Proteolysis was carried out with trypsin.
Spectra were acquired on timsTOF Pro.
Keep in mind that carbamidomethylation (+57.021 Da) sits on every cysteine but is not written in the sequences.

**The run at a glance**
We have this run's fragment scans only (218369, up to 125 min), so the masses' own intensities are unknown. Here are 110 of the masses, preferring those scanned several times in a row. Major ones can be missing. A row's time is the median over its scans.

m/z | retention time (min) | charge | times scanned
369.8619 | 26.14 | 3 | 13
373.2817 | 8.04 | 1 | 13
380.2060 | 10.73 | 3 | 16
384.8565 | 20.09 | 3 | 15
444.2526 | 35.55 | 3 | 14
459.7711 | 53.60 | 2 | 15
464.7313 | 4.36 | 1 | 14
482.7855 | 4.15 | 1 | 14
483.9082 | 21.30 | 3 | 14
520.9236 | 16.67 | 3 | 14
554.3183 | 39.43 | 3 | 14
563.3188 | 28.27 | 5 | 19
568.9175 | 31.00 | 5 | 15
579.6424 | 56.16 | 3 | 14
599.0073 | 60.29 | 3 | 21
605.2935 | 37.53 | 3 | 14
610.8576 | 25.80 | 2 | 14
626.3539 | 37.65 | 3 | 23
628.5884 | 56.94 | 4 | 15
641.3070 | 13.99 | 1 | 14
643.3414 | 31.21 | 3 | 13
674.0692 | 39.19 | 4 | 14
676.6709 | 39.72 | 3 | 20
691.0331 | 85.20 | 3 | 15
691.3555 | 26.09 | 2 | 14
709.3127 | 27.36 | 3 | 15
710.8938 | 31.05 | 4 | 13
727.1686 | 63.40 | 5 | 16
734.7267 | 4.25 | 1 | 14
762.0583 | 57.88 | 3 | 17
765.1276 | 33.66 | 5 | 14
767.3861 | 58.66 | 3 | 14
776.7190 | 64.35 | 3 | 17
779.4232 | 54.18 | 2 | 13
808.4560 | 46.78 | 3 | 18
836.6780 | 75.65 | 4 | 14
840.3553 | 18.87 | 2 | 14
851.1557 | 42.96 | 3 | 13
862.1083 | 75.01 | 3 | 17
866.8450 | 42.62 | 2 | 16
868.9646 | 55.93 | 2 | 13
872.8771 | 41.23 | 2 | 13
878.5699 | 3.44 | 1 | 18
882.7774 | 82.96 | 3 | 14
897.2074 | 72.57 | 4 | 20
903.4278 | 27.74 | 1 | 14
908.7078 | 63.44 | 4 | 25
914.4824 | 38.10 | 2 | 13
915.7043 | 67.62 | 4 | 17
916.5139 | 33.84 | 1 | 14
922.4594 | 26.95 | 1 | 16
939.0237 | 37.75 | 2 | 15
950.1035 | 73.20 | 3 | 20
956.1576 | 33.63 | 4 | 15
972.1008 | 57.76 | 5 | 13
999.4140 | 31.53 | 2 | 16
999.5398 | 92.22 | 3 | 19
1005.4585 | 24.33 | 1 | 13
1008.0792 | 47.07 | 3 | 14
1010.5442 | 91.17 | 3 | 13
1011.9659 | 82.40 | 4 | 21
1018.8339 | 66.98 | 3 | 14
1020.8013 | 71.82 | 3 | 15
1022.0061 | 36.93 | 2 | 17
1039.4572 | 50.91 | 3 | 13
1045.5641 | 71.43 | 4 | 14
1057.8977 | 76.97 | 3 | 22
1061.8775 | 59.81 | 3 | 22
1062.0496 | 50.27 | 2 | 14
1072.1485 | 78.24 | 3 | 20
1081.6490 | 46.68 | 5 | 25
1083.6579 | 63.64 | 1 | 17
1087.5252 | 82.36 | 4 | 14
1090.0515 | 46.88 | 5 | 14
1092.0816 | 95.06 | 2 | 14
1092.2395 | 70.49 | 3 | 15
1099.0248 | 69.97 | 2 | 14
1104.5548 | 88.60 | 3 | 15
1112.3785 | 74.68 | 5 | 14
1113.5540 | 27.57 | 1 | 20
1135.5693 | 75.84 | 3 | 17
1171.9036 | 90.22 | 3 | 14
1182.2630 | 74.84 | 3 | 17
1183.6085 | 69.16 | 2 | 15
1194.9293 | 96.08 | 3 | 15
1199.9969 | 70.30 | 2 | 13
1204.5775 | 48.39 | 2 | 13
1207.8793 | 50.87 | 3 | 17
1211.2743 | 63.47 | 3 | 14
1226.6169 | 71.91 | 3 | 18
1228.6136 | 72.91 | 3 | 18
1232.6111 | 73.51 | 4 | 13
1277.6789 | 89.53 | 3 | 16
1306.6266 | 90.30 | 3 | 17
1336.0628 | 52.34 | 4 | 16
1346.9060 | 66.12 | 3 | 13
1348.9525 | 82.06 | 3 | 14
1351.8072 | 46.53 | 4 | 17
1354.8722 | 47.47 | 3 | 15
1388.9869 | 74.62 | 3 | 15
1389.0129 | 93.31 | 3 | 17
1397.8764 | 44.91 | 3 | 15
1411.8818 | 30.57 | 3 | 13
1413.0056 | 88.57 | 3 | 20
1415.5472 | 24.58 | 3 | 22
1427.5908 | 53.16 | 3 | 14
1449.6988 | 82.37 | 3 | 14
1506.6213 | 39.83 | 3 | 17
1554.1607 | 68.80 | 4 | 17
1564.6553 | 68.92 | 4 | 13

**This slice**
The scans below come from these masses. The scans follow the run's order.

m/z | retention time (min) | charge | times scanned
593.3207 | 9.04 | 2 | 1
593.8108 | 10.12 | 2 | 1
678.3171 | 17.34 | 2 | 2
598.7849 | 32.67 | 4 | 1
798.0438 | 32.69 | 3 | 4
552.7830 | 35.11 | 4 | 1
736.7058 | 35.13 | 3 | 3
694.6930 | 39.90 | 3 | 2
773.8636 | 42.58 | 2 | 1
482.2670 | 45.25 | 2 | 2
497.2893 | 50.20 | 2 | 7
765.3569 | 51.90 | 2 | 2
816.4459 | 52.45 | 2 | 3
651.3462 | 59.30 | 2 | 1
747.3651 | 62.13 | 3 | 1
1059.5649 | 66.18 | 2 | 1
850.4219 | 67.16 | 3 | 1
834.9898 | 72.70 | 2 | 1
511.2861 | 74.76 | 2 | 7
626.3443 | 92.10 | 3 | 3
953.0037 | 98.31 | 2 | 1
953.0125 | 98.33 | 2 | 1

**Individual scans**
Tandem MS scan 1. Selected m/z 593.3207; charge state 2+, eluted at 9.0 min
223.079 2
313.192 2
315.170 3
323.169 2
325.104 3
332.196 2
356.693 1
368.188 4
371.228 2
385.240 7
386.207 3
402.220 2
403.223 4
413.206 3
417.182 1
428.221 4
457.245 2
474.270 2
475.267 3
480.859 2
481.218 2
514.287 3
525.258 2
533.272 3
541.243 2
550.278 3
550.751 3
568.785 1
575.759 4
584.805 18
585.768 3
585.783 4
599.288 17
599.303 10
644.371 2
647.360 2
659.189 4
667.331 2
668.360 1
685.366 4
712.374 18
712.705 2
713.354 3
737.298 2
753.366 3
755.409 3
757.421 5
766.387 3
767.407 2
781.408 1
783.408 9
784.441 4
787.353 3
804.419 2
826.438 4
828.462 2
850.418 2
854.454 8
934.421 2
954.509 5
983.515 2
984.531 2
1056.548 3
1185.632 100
Ion assignments: {"332.196": "y3 +QGK", "403.223": "y4 +A", "474.270": "y5 +A", "644.371": "y7 +GL", "428.221": "b4", "599.288": "b6 +NG", "712.374": "b7 +L", "356.693": "b7 2+", "783.408": "b8 +A", "854.454": "b9 +A", "315.170": "y3-NH3", "386.207": "y4-NH3", "457.245": "y5-NH3", "766.387": "b8-NH3", "584.805": "parent-NH3 2+", "1185.632": "parent"}
Best match: RAEANGLAAQGK
Chance of being right: 0.99

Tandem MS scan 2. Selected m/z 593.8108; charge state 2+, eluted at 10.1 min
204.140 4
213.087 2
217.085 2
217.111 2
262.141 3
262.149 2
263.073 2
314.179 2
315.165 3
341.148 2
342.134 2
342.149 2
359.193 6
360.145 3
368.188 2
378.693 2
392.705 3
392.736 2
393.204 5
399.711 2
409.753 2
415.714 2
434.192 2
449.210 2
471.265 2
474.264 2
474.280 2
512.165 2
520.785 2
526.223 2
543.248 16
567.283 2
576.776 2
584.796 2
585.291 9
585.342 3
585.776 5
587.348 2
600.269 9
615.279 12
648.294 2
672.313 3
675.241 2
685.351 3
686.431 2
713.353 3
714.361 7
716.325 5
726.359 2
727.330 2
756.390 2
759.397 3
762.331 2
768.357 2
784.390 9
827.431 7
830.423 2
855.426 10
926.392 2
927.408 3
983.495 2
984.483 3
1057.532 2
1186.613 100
Relative to scan 1, this peptide measures about 0.98 Da heavier. Shared peaks include that scan's y5. Shifted by that mass: that scan's b6 to 600.269, b7 to 713.353, b8 to 784.390, b9 to 855.426.
Ion assignments: {"474.264": "y5", "587.348": "y6 +L", "759.397": "y8 +N[Deamidated]G", "830.423": "y9 +A", "415.714": "y9 2+", "543.248": "b5", "600.269": "b6 +G", "713.353": "b7 +L", "784.390": "b8 +A", "855.426": "b9 +A", "983.495": "b10 +Q", "315.165": "y3-NH3", "314.179": "y7-NH3 2+", "526.223": "b5-NH3", "756.390": "a8", "827.431": "a9", "584.796": "parent-H2O 2+", "585.291": "parent-NH3 2+", "1186.613": "parent"}
Best match: RAEAN[Deamidated]GLAAQGK
Chance of being right: 0.99

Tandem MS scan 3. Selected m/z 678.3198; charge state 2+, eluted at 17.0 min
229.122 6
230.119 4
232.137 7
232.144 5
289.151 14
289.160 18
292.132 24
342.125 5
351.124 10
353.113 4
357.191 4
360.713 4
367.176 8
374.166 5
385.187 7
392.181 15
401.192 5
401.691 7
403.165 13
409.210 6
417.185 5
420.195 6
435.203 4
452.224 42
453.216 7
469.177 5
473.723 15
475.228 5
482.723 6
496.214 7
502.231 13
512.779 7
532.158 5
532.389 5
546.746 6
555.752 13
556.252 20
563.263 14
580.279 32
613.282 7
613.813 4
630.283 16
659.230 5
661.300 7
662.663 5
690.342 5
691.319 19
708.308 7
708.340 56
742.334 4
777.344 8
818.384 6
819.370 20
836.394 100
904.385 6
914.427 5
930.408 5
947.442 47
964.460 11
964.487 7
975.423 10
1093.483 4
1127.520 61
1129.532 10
Ion assignments: {"232.137": "y2 +GR", "289.160": "y3 +G", "452.224": "y4 +Y", "580.279": "y5 +Q", "708.340": "y6 +Q", "836.394": "y7 +Q", "964.460": "y8 +Q", "1127.520": "y9 +Y", "229.122": "b2 +EV", "392.181": "b3 +Y", "435.203": "y4-NH3", "563.263": "y5-NH3", "691.319": "y6-NH3", "819.370": "y7-NH3", "947.442": "y8-NH3", "555.752": "y9-NH3 2+", "374.166": "b3-H2O", "502.231": "b4-H2O", "630.283": "b5-H2O"}
Best match: EVYQQQQYGGR
Chance of being right: 0.99

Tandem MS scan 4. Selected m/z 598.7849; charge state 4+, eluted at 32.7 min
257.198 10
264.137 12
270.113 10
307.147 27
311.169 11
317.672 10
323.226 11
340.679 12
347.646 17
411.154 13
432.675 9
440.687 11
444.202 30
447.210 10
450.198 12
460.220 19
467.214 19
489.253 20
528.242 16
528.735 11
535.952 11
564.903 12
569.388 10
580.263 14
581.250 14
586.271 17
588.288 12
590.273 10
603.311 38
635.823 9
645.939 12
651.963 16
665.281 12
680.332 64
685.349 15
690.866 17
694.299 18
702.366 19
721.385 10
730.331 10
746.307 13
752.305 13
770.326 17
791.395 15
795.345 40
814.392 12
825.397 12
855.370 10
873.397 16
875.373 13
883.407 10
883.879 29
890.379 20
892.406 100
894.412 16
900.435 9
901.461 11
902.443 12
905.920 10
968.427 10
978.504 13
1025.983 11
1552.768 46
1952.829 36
Ion assignments: {"307.147": "y2 +CK", "444.202": "y3 +H", "581.250": "y4 +H", "680.332": "y5 +V", "795.345": "y6 +D", "892.406": "y7 +P", "528.242": "y8 2+ +Y", "855.370": "y14 2+", "883.879": "y15 2+ +G", "1952.829": "y16 +W", "875.373": "y7-NH3", "968.427": "y16-NH3 2+", "586.271": "int PDVHH"}
Best match: NVIIWGNHSSTQYPDVHHCK
Chance of being right: 0.99

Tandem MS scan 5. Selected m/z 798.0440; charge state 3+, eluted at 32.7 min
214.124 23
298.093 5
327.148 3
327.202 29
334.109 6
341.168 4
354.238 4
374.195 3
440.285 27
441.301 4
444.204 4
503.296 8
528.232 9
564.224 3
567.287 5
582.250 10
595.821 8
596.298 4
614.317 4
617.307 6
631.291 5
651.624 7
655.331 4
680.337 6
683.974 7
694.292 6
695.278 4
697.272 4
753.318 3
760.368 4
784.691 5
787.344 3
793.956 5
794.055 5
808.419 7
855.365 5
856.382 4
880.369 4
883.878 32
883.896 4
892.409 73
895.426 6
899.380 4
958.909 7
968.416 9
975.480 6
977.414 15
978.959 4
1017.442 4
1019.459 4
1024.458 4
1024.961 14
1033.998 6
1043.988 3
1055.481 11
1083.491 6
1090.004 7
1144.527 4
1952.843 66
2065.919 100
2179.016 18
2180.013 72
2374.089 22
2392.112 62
The same neutral mass as scan 4, in a different charge state and at about the same time. The peaks in common include scan 4's y3, y5, y7, y8 2+, y14 2+, y15 2+ and y16.
Ion assignments: {"444.204": "y3 +HCK", "680.337": "y5 +VH", "892.409": "y7 +PD", "1055.481": "y8 +Y", "528.232": "y8 2+", "855.365": "y14 2+", "883.878": "y15 2+ +G", "1952.843": "y16 +W", "2065.919": "y17 +I", "2179.016": "y18 +I", "1090.004": "y18 2+", "327.202": "b3 +NVI", "440.285": "b4 +I", "564.224": "y4-NH3", "968.416": "y16-NH3 2+", "1024.458": "y17-H2O 2+", "1024.961": "y17-NH3 2+", "596.298": "b11-H2O 2+", "2392.112": "parent", "298.093": "int HC", "374.195": "int VHH"}
Best match: NVIIWGNHSSTQYPDVHHCK
Chance of being right: 0.90

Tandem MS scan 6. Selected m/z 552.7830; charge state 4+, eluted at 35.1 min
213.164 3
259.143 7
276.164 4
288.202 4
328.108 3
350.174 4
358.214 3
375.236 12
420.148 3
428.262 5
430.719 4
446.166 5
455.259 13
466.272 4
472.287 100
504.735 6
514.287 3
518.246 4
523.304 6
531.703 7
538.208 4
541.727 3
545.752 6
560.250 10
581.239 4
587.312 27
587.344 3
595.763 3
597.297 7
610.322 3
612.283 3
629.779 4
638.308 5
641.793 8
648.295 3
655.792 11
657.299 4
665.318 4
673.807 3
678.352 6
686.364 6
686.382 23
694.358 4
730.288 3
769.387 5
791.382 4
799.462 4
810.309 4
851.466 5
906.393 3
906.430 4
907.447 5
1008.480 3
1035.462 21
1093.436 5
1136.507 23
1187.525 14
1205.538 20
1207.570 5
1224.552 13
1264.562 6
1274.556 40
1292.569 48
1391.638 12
Ion assignments: {"276.164": "y2 +TR", "375.236": "y3 +V", "472.287": "y4 +P", "587.312": "y5 +D", "686.382": "y6 +V", "799.462": "y7 +L", "906.430": "b8", "1035.462": "b9 +E", "518.246": "b9 2+", "1136.507": "b10 +T", "612.283": "b11 2+ +S", "655.792": "b12 2+ +S", "259.143": "y2-NH3", "358.214": "y3-NH3", "455.259": "y4-NH3", "560.250": "b10-NH3 2+", "1205.538": "b11-H2O", "1292.569": "b12-H2O", "1391.638": "b13-H2O", "1008.480": "b19-H2O 2+"}
Best match: LVNSHSMHETSSVLVDPVTR
Chance of being right: 0.99

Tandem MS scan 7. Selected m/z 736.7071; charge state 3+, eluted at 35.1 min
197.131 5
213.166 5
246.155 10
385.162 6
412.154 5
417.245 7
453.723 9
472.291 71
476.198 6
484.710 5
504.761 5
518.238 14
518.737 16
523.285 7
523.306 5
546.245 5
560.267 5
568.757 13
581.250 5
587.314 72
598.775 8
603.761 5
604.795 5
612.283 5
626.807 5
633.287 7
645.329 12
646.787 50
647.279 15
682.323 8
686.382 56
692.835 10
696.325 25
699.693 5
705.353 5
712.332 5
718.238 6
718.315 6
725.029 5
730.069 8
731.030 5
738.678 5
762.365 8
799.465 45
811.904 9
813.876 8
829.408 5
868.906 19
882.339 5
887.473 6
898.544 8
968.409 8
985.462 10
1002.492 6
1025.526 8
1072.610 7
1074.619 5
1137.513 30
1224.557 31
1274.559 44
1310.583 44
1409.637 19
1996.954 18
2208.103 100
Same neutral mass as scan 6, at another charge and at about the same time. Recurring here: scan 6's b9 2+, b11 2+, y4, y5, y6 and y7.
Ion assignments: {"472.291": "y4", "587.314": "y5 +D", "686.382": "y6 +V", "799.465": "y7 +L", "898.544": "y8 +V", "1072.610": "y10 +SS", "829.408": "y15 2+", "453.723": "b8 2+", "518.238": "b9 2+ +E", "568.757": "b10 2+ +T", "612.283": "b11 2+ +S", "1310.583": "b12 +S", "1409.637": "b13 +V", "868.906": "b16 2+ +LVD", "603.761": "b11-NH3 2+", "646.787": "b12-H2O 2+", "647.279": "b12-NH3 2+", "696.325": "b13-H2O 2+", "731.030": "parent-NH3 3+", "2208.103": "parent", "518.737": "b9 2+ isotope"}
Best match: LVNSHSMHETSSVLVDPVTR
Chance of being right: 0.99

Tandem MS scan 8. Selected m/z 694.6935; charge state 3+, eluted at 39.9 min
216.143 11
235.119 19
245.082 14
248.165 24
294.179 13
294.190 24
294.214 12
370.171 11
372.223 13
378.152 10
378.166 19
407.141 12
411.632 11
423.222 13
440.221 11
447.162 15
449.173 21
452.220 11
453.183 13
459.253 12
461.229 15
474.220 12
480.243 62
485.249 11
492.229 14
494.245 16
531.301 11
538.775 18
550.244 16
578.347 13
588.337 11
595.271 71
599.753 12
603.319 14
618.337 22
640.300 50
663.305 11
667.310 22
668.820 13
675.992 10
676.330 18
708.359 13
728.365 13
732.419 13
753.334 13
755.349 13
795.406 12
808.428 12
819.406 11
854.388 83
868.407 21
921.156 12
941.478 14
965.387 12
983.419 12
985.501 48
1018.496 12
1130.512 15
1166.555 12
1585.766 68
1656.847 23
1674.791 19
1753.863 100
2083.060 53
Ion assignments: {"294.179": "y2 +FK", "423.222": "y3 +E", "480.243": "y4 +G", "595.271": "y5 +N[Deamidated]", "708.359": "y6 +I", "676.330": "y12 2+", "1585.766": "y14 +PH", "1753.863": "y16 +PA", "941.478": "y17 2+ +K", "459.253": "b8 2+", "550.244": "int PHWE"}
Best match: ISKPAPHWEGTAVIN[Deamidated]GEFK
Chance of being right: 0.98

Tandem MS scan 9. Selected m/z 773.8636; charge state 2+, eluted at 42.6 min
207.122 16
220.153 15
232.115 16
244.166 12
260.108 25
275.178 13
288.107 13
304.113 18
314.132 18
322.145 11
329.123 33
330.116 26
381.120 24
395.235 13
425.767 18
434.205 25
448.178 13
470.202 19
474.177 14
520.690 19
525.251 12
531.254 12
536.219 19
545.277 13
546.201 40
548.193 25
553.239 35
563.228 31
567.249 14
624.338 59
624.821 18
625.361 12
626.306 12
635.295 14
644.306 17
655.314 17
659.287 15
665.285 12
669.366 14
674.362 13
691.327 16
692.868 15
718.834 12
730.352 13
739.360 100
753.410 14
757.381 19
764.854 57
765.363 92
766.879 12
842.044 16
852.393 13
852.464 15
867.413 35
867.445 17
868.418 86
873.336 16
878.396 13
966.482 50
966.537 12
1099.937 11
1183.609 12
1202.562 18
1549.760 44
Ion assignments: {"624.338": "y6", "739.360": "y7 +D", "867.413": "y8 +Q", "434.205": "y8 2+", "966.482": "y9 +V", "644.306": "y12 2+ +SSF", "260.108": "b2 +QM", "635.295": "y12-H2O 2+", "329.123": "b3-H2O", "330.116": "b3-NH3", "563.228": "b5-H2O", "232.115": "a2", "764.854": "parent-H2O 2+", "765.363": "parent-NH3 2+"}
Best match: QMSSFVQDGSSFVK
Chance of being right: 0.90

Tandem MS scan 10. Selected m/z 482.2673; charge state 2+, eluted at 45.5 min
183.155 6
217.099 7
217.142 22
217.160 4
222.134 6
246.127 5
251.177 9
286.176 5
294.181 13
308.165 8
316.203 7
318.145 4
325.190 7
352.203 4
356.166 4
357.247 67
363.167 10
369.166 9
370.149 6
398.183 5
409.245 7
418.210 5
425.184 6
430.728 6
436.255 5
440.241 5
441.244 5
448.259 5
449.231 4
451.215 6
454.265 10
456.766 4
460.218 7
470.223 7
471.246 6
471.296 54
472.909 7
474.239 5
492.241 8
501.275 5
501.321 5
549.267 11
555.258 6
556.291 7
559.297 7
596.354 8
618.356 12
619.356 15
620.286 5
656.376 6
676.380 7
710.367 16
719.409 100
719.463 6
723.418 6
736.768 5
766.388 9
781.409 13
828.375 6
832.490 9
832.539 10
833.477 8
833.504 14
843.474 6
Ion assignments: {"357.247": "y3 +PLK", "471.296": "y4 +N", "618.356": "y5 +F", "719.409": "y6 +T", "832.490": "y7 +L", "454.265": "y4-NH3", "363.167": "int TFN", "460.218": "int TFNP"}
Best match: MLTFNPLK
Chance of being right: 0.55
Other contenders: MLTFNPIK (prob. 0.35)

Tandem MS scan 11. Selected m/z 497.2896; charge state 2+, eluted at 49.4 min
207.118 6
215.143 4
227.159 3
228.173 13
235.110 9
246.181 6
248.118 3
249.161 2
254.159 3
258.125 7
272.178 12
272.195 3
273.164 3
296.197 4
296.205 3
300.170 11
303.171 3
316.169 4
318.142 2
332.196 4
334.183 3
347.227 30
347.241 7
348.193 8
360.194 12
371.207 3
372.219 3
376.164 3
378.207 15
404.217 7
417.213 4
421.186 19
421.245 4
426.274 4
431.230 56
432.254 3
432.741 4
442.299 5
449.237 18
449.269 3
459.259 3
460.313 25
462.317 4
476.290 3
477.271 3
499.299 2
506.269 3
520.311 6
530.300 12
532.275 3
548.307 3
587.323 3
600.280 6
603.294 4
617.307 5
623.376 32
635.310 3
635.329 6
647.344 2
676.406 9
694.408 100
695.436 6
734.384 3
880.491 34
Ion assignments: {"246.181": "y2 +VK", "347.227": "y3 +T", "460.313": "y4 +L", "623.376": "y5 +Y", "694.408": "y6 +A", "880.491": "y7 +W", "300.170": "b2 +LW", "371.207": "b3 +A", "442.299": "y4-H2O", "676.406": "y6-H2O", "272.178": "a2", "258.125": "int WA", "348.193": "int AYL", "421.186": "int WAY", "449.237": "int AYLT", "477.271": "int YLTV"}
Best match: LWAYLTVK
Chance of being right: 0.99

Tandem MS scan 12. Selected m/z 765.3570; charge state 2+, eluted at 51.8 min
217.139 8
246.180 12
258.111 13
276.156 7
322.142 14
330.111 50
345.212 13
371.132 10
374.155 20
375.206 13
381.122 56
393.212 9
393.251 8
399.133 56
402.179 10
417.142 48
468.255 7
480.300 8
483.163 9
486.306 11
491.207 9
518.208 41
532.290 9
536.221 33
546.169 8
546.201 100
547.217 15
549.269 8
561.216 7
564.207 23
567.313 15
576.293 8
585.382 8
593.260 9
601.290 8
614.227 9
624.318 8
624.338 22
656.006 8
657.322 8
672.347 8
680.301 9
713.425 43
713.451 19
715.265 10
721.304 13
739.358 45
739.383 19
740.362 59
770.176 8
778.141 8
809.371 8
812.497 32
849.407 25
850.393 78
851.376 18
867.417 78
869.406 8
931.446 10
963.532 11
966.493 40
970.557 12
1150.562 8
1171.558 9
Relative to scan 9, this peptide measures about 17.01 Da lighter. The peaks in common include that scan's y6, y7, y8 and y9.
Ion assignments: {"246.180": "y2 +VK", "393.251": "y3 +F", "567.313": "y5 +SS", "624.338": "y6 +G", "739.358": "y7 +D", "867.417": "y8 +Q", "966.493": "y9 +V", "330.111": "b3 +[Gln->pyro-Glu]-QMS", "417.142": "b4 +S", "564.207": "b5 +F", "849.407": "y8-H2O", "850.393": "y8-NH3", "399.133": "b4-H2O", "546.201": "b5-H2O"}
Best match: [Gln->pyro-Glu]-QMSSFVQDGSSFVK
Chance of being right: 0.99

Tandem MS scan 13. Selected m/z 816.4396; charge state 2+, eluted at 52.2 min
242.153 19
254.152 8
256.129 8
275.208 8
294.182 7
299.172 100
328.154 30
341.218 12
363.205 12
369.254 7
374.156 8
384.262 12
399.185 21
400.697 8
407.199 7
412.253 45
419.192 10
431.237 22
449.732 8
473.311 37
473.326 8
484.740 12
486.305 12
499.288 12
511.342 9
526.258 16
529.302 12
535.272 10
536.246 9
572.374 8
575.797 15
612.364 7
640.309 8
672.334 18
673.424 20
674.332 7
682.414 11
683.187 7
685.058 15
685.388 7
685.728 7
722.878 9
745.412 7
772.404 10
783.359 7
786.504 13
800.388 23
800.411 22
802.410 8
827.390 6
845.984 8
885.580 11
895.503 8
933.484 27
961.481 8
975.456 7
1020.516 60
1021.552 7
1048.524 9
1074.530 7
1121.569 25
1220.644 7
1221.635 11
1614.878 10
Ion assignments: {"294.182": "y2 +FK", "933.484": "y7", "1020.516": "y8 +S", "1121.569": "y9 +T", "1220.644": "y10 +V", "299.172": "b3 +GIQ", "412.253": "b4 +I", "612.364": "b6 +VT", "802.410": "y6-H2O", "722.878": "y12-NH3 2+", "384.262": "a4", "341.218": "int QIV"}
Best match: GIQIVTSP[Oxidation]YSIYFK
Chance of being right: 0.35
Other contenders: something else (prob. 0.65)

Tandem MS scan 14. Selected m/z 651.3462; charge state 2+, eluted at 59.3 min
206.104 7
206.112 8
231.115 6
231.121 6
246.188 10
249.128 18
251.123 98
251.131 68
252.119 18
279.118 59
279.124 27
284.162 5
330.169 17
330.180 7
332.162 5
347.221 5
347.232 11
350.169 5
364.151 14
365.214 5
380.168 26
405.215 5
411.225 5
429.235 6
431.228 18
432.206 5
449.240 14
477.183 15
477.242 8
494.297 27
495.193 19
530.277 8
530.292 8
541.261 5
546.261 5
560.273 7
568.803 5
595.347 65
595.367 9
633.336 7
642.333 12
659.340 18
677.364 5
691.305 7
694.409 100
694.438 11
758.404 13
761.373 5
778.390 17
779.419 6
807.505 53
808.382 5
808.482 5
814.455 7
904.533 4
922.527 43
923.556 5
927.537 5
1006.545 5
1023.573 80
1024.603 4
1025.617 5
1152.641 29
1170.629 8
Ion assignments: {"347.232": "y3 +TVK", "494.297": "y4 +F", "595.347": "y5 +T", "694.409": "y6 +V", "807.505": "y7 +I", "922.527": "y8 +D", "1023.573": "y9 +T", "1170.629": "y10 +F", "279.118": "b2 +MF", "380.168": "b3 +T", "495.193": "b4 +D", "808.382": "b7 +IVT", "1006.545": "y9-NH3", "1152.641": "y10-H2O", "477.183": "b4-H2O", "251.123": "a2", "642.333": "parent-H2O 2+", "330.169": "int TDI", "364.151": "int FTD", "429.235": "int TDIV", "449.240": "int VTFT"}
Best match: MFTDIVTFTVK
Chance of being right: 0.99

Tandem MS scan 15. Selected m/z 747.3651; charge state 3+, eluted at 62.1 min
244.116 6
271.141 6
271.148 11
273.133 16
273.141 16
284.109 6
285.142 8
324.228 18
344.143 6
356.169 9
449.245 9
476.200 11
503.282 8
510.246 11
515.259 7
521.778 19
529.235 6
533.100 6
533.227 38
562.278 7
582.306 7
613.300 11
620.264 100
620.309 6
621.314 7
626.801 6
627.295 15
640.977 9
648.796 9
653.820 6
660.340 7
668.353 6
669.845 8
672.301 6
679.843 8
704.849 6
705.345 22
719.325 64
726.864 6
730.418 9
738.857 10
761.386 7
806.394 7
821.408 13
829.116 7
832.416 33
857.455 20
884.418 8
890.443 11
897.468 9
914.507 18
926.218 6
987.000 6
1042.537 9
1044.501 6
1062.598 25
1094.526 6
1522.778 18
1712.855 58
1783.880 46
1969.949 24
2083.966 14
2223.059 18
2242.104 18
Ion assignments: {"533.227": "y5", "620.264": "y6 +S", "719.325": "y7 +V", "832.416": "y8 +I", "1042.537": "y10 +PL", "521.778": "y10 2+", "821.408": "y15 2+", "1712.855": "y16 +A", "1783.880": "y17 +A", "1969.949": "y18 +W", "2083.966": "y19 +N", "271.141": "b3 +GVN", "704.849": "b13 2+", "761.386": "b14 2+ +I", "738.857": "y14-H2O 2+", "510.246": "b5-H2O", "324.228": "int PLI", "356.169": "int AFH"}
Best match: GVNWAAFHPSMPLIVSGADDR
Chance of being right: 0.99

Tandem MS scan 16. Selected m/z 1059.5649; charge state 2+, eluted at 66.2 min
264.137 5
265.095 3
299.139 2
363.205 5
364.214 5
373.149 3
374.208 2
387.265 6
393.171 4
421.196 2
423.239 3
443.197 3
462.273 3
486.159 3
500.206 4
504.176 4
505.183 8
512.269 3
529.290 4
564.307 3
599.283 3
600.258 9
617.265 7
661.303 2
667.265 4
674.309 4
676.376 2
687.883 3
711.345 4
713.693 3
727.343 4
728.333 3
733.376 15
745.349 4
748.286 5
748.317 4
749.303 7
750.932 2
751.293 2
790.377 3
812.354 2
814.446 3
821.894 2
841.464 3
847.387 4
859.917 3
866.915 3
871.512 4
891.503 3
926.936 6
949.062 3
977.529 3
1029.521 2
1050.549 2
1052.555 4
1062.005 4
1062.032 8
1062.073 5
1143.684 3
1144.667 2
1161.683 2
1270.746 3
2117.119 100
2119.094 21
Ion assignments: {"387.265": "y3 +IVR", "1270.746": "y11", "750.932": "y13 2+ +MV", "504.176": "b5", "617.265": "b6 +L", "748.286": "b7 +M", "486.159": "b5-H2O", "1050.549": "parent-NH3 2+", "2117.119": "parent", "505.183": "b5 isotope"}
Best match: EGADMLMVKPGLPYLDIVR isolated at M+1
Chance of being right: 0.25
Other contenders: something else (prob. 0.75)

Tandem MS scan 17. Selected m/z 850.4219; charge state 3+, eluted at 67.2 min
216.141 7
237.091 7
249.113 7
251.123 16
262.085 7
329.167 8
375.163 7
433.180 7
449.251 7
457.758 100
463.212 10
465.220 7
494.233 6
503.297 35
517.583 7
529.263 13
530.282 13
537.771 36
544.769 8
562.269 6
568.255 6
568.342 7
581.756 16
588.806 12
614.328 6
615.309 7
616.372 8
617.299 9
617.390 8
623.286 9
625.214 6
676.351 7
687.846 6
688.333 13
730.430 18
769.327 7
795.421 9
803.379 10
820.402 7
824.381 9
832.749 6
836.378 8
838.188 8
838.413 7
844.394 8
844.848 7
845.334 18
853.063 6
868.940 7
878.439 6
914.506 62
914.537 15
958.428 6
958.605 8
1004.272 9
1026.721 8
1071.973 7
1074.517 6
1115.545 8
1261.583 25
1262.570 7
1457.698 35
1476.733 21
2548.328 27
Ion assignments: {"503.297": "y5", "616.372": "y6 +L", "730.430": "y7 +N", "914.506": "y9 +PS", "457.758": "y9 2+", "1074.517": "y10 +C", "537.771": "y10 2+", "845.334": "b6", "958.428": "b7 +L", "581.756": "b9 2+ +GF", "1261.583": "b10 +V", "687.846": "b11 2+ +L", "449.251": "y9-NH3 2+", "529.263": "y10-NH3 2+", "1457.698": "b12-H2O", "251.123": "a2", "262.085": "int TC", "494.233": "int NEHL"}
Best match: FMWNEHLGFVLTCPSNLGTGLR
Chance of being right: 0.90

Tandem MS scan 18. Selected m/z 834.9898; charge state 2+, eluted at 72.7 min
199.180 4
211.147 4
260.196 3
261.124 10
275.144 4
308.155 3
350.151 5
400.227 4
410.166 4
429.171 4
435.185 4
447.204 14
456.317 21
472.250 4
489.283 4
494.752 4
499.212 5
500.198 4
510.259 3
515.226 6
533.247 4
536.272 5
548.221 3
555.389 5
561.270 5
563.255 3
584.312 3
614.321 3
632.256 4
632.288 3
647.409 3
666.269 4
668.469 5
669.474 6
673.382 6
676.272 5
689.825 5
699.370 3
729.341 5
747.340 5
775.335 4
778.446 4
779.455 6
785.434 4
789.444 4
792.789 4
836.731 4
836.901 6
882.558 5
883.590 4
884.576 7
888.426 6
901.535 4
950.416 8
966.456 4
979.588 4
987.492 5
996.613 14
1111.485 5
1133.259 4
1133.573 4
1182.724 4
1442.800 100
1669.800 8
Ion assignments: {"260.196": "y2 +IK", "456.317": "y4 +PV", "555.389": "y5 +V", "668.469": "y6 +I", "882.558": "y8 +DV", "996.613": "y9 +N", "1442.800": "y12 +PYW", "778.446": "y13 2+ +L", "979.588": "y9-NH3", "199.180": "a2", "261.124": "int PY", "350.151": "int YW", "447.204": "int PYW", "515.226": "int WNDV", "676.272": "int PYWND", "775.335": "int PYWNDV"}
Best match: LLPYWNDVIVPVIK
Chance of being right: 0.99

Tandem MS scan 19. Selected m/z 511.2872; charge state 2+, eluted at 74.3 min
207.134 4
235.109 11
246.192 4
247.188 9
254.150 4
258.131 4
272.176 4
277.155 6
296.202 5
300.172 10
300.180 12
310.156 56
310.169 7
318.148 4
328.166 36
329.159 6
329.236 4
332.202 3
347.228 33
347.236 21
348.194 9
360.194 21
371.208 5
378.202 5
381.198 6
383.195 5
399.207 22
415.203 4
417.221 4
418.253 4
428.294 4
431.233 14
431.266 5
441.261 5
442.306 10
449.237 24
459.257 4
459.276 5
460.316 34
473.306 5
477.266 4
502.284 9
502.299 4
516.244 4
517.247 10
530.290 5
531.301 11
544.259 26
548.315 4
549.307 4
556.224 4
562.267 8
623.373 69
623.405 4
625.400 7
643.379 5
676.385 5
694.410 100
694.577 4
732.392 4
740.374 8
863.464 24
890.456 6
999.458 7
Relative to scan 11, the neutral mass is about 28.00 Da heavier. The peaks in common include that scan's y3, y4, y5 and y6. Shifted by that mass: that scan's b2 to 328.166, b3 to 399.207.
Ion assignments: {"347.228": "y3 +TVK", "460.316": "y4 +L", "623.373": "y5 +Y", "694.410": "y6 +A", "328.166": "b2 +[Formyl]-LW", "399.207": "b3 +A", "562.267": "b4 +Y", "442.306": "y4-H2O", "863.464": "y7-NH3", "310.156": "b2-H2O", "381.198": "b3-H2O", "544.259": "b4-H2O", "300.172": "a2", "371.208": "a3", "502.284": "parent-H2O 2+", "235.109": "int AY", "277.155": "int YL", "348.194": "int AYL", "360.194": "int YLT-H2O", "378.202": "int YLT", "449.237": "int AYLT"}
Best match: [Formyl]-LWAYLTVK
Chance of being right: 0.85
Other contenders: something else (prob. 0.15)

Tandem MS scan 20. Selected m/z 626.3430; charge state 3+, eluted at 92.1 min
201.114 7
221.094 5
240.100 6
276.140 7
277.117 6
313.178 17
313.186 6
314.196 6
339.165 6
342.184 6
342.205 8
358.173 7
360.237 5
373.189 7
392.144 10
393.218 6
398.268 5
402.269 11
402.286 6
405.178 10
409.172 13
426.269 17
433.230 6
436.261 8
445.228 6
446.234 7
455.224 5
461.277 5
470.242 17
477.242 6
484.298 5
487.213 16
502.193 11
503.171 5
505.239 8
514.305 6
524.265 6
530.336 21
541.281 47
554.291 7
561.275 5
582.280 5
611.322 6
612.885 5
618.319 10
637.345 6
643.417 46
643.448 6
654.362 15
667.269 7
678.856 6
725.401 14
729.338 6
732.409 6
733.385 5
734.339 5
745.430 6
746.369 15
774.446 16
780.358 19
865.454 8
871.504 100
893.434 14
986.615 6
Ion assignments: {"402.269": "y4", "530.336": "y5 +Q", "643.417": "y6 +L", "774.446": "y7 +M", "871.504": "y8 +P", "436.261": "y8 2+", "342.205": "b3 +LLD", "618.319": "b5 +FE", "746.369": "b6 +Q", "893.434": "b7 +F", "729.338": "b6-NH3", "313.186": "int LQA", "342.184": "int LPM", "373.189": "int MLQ", "392.144": "int DFE", "405.178": "int FEQ", "426.269": "int LQAI", "470.242": "int PMLQ", "541.281": "int PMLQA", "654.362": "int PMLQAI"}
Best match: LLDFEQFLPMLQAIAK
Chance of being right: 0.99

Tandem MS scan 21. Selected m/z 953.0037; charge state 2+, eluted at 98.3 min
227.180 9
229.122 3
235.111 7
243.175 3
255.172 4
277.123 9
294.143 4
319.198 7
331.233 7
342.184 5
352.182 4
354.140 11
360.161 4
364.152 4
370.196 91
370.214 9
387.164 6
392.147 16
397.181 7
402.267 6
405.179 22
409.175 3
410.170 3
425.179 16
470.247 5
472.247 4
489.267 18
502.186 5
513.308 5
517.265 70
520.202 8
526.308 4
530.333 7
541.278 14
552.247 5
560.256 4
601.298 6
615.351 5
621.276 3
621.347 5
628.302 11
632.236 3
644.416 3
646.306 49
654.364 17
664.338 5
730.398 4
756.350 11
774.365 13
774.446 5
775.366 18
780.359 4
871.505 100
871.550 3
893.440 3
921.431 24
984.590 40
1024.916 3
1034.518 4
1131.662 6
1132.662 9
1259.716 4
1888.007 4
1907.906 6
Relative to scan 20, this peptide measures about 27.99 Da heavier. Shared peaks include that scan's y4, y5, y7 and y8. Shifted by that mass: that scan's b3 to 370.196, b5 to 646.306, b6 to 774.365, b7 to 921.431.
Ion assignments: {"331.233": "y3 +IAK", "402.267": "y4 +A", "530.333": "y5 +Q", "774.446": "y7 +ML", "871.505": "y8 +P", "984.590": "y9 +L", "1131.662": "y10 +F", "1259.716": "y11 +Q", "255.172": "b2 +[Formyl]-LL", "370.196": "b3 +D", "517.265": "b4 +F", "646.306": "b5 +E", "774.365": "b6 +Q", "921.431": "b7 +F", "1034.518": "b8 +L", "352.182": "b3-H2O", "628.302": "b5-H2O", "756.350": "b6-H2O", "489.267": "a4", "893.440": "a7", "342.184": "int LPM", "387.164": "int FEQ-H2O", "392.147": "int DFE", "405.179": "int FEQ", "520.202": "int DFEQ", "541.278": "int PMLQA", "552.247": "int FEQF", "654.364": "int PMLQAI", "1132.662": "y10 isotope"}
Best match: [Formyl]-LLDFEQFLPMLQAIAK
Chance of being right: 0.90

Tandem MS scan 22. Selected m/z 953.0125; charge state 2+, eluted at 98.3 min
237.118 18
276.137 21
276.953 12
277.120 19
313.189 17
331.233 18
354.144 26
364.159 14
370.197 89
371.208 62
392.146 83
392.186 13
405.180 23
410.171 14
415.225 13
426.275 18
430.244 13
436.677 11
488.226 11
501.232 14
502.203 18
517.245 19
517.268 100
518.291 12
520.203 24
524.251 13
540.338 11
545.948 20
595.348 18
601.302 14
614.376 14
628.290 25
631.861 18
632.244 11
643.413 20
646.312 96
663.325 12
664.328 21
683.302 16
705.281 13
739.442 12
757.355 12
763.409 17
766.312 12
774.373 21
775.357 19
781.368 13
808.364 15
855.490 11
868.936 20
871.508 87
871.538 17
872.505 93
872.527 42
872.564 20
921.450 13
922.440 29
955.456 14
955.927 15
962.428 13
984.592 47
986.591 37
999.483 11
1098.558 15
Same precursor as scan 21 and at about the same time. The peaks in common include scan 21's b3, b4, b5, b6, b7, y3, y8 and y9.
Ion assignments: {"331.233": "y3 +IAK", "643.413": "y6 +LQA", "871.508": "y8 +PM", "984.592": "y9 +L", "370.197": "b3 +[Formyl]-LLD", "517.268": "b4 +F", "646.312": "b5 +E", "774.373": "b6 +Q", "921.450": "b7 +F", "628.290": "b5-H2O", "757.355": "b6-NH3", "313.189": "int LQA", "392.146": "int DFE", "405.180": "int FEQ", "426.275": "int LQAI", "520.203": "int DFEQ", "872.505": "y8 isotope"}
Best match: [Formyl]-LLDFEQFLPMLQAIAK
Chance of being right: 0.90

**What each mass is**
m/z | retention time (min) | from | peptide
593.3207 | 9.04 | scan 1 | RAEANGLAAQGK
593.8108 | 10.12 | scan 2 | RAEAN[Deamidated]GLAAQGK
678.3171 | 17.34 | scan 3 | EVYQQQQYGGR
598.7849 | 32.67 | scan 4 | NVIIWGNHSSTQYPDVHHCK
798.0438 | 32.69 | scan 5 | NVIIWGNHSSTQYPDVHHCK
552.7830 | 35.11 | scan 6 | LVNSHSMHETSSVLVDPVTR
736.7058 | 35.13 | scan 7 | LVNSHSMHETSSVLVDPVTR
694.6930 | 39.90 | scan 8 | ISKPAPHWEGTAVIN[Deamidated]GEFK
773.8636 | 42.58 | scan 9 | QMSSFVQDGSSFVK
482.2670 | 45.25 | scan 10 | MLTFNPLK (I or L uncertain)
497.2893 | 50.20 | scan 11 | LWAYLTVK
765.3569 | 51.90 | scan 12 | [Gln->pyro-Glu]-QMSSFVQDGSSFVK
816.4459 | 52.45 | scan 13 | GIQIVTSP[Oxidation]YSIYFK (only a guess)
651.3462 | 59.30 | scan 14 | MFTDIVTFTVK
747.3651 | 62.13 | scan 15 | GVNWAAFHPSMPLIVSGADDR
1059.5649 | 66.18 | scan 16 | EGADMLMVKPGLPYLDIVR isolated at M+1 (only a guess)
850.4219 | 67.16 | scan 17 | FMWNEHLGFVLTCPSNLGTGLR
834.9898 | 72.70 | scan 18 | LLPYWNDVIVPVIK
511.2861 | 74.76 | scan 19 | [Formyl]-LWAYLTVK
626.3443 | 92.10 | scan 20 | LLDFEQFLPMLQAIAK
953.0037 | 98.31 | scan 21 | [Formyl]-LLDFEQFLPMLQAIAK
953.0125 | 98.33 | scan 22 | [Formyl]-LLDFEQFLPMLQAIAK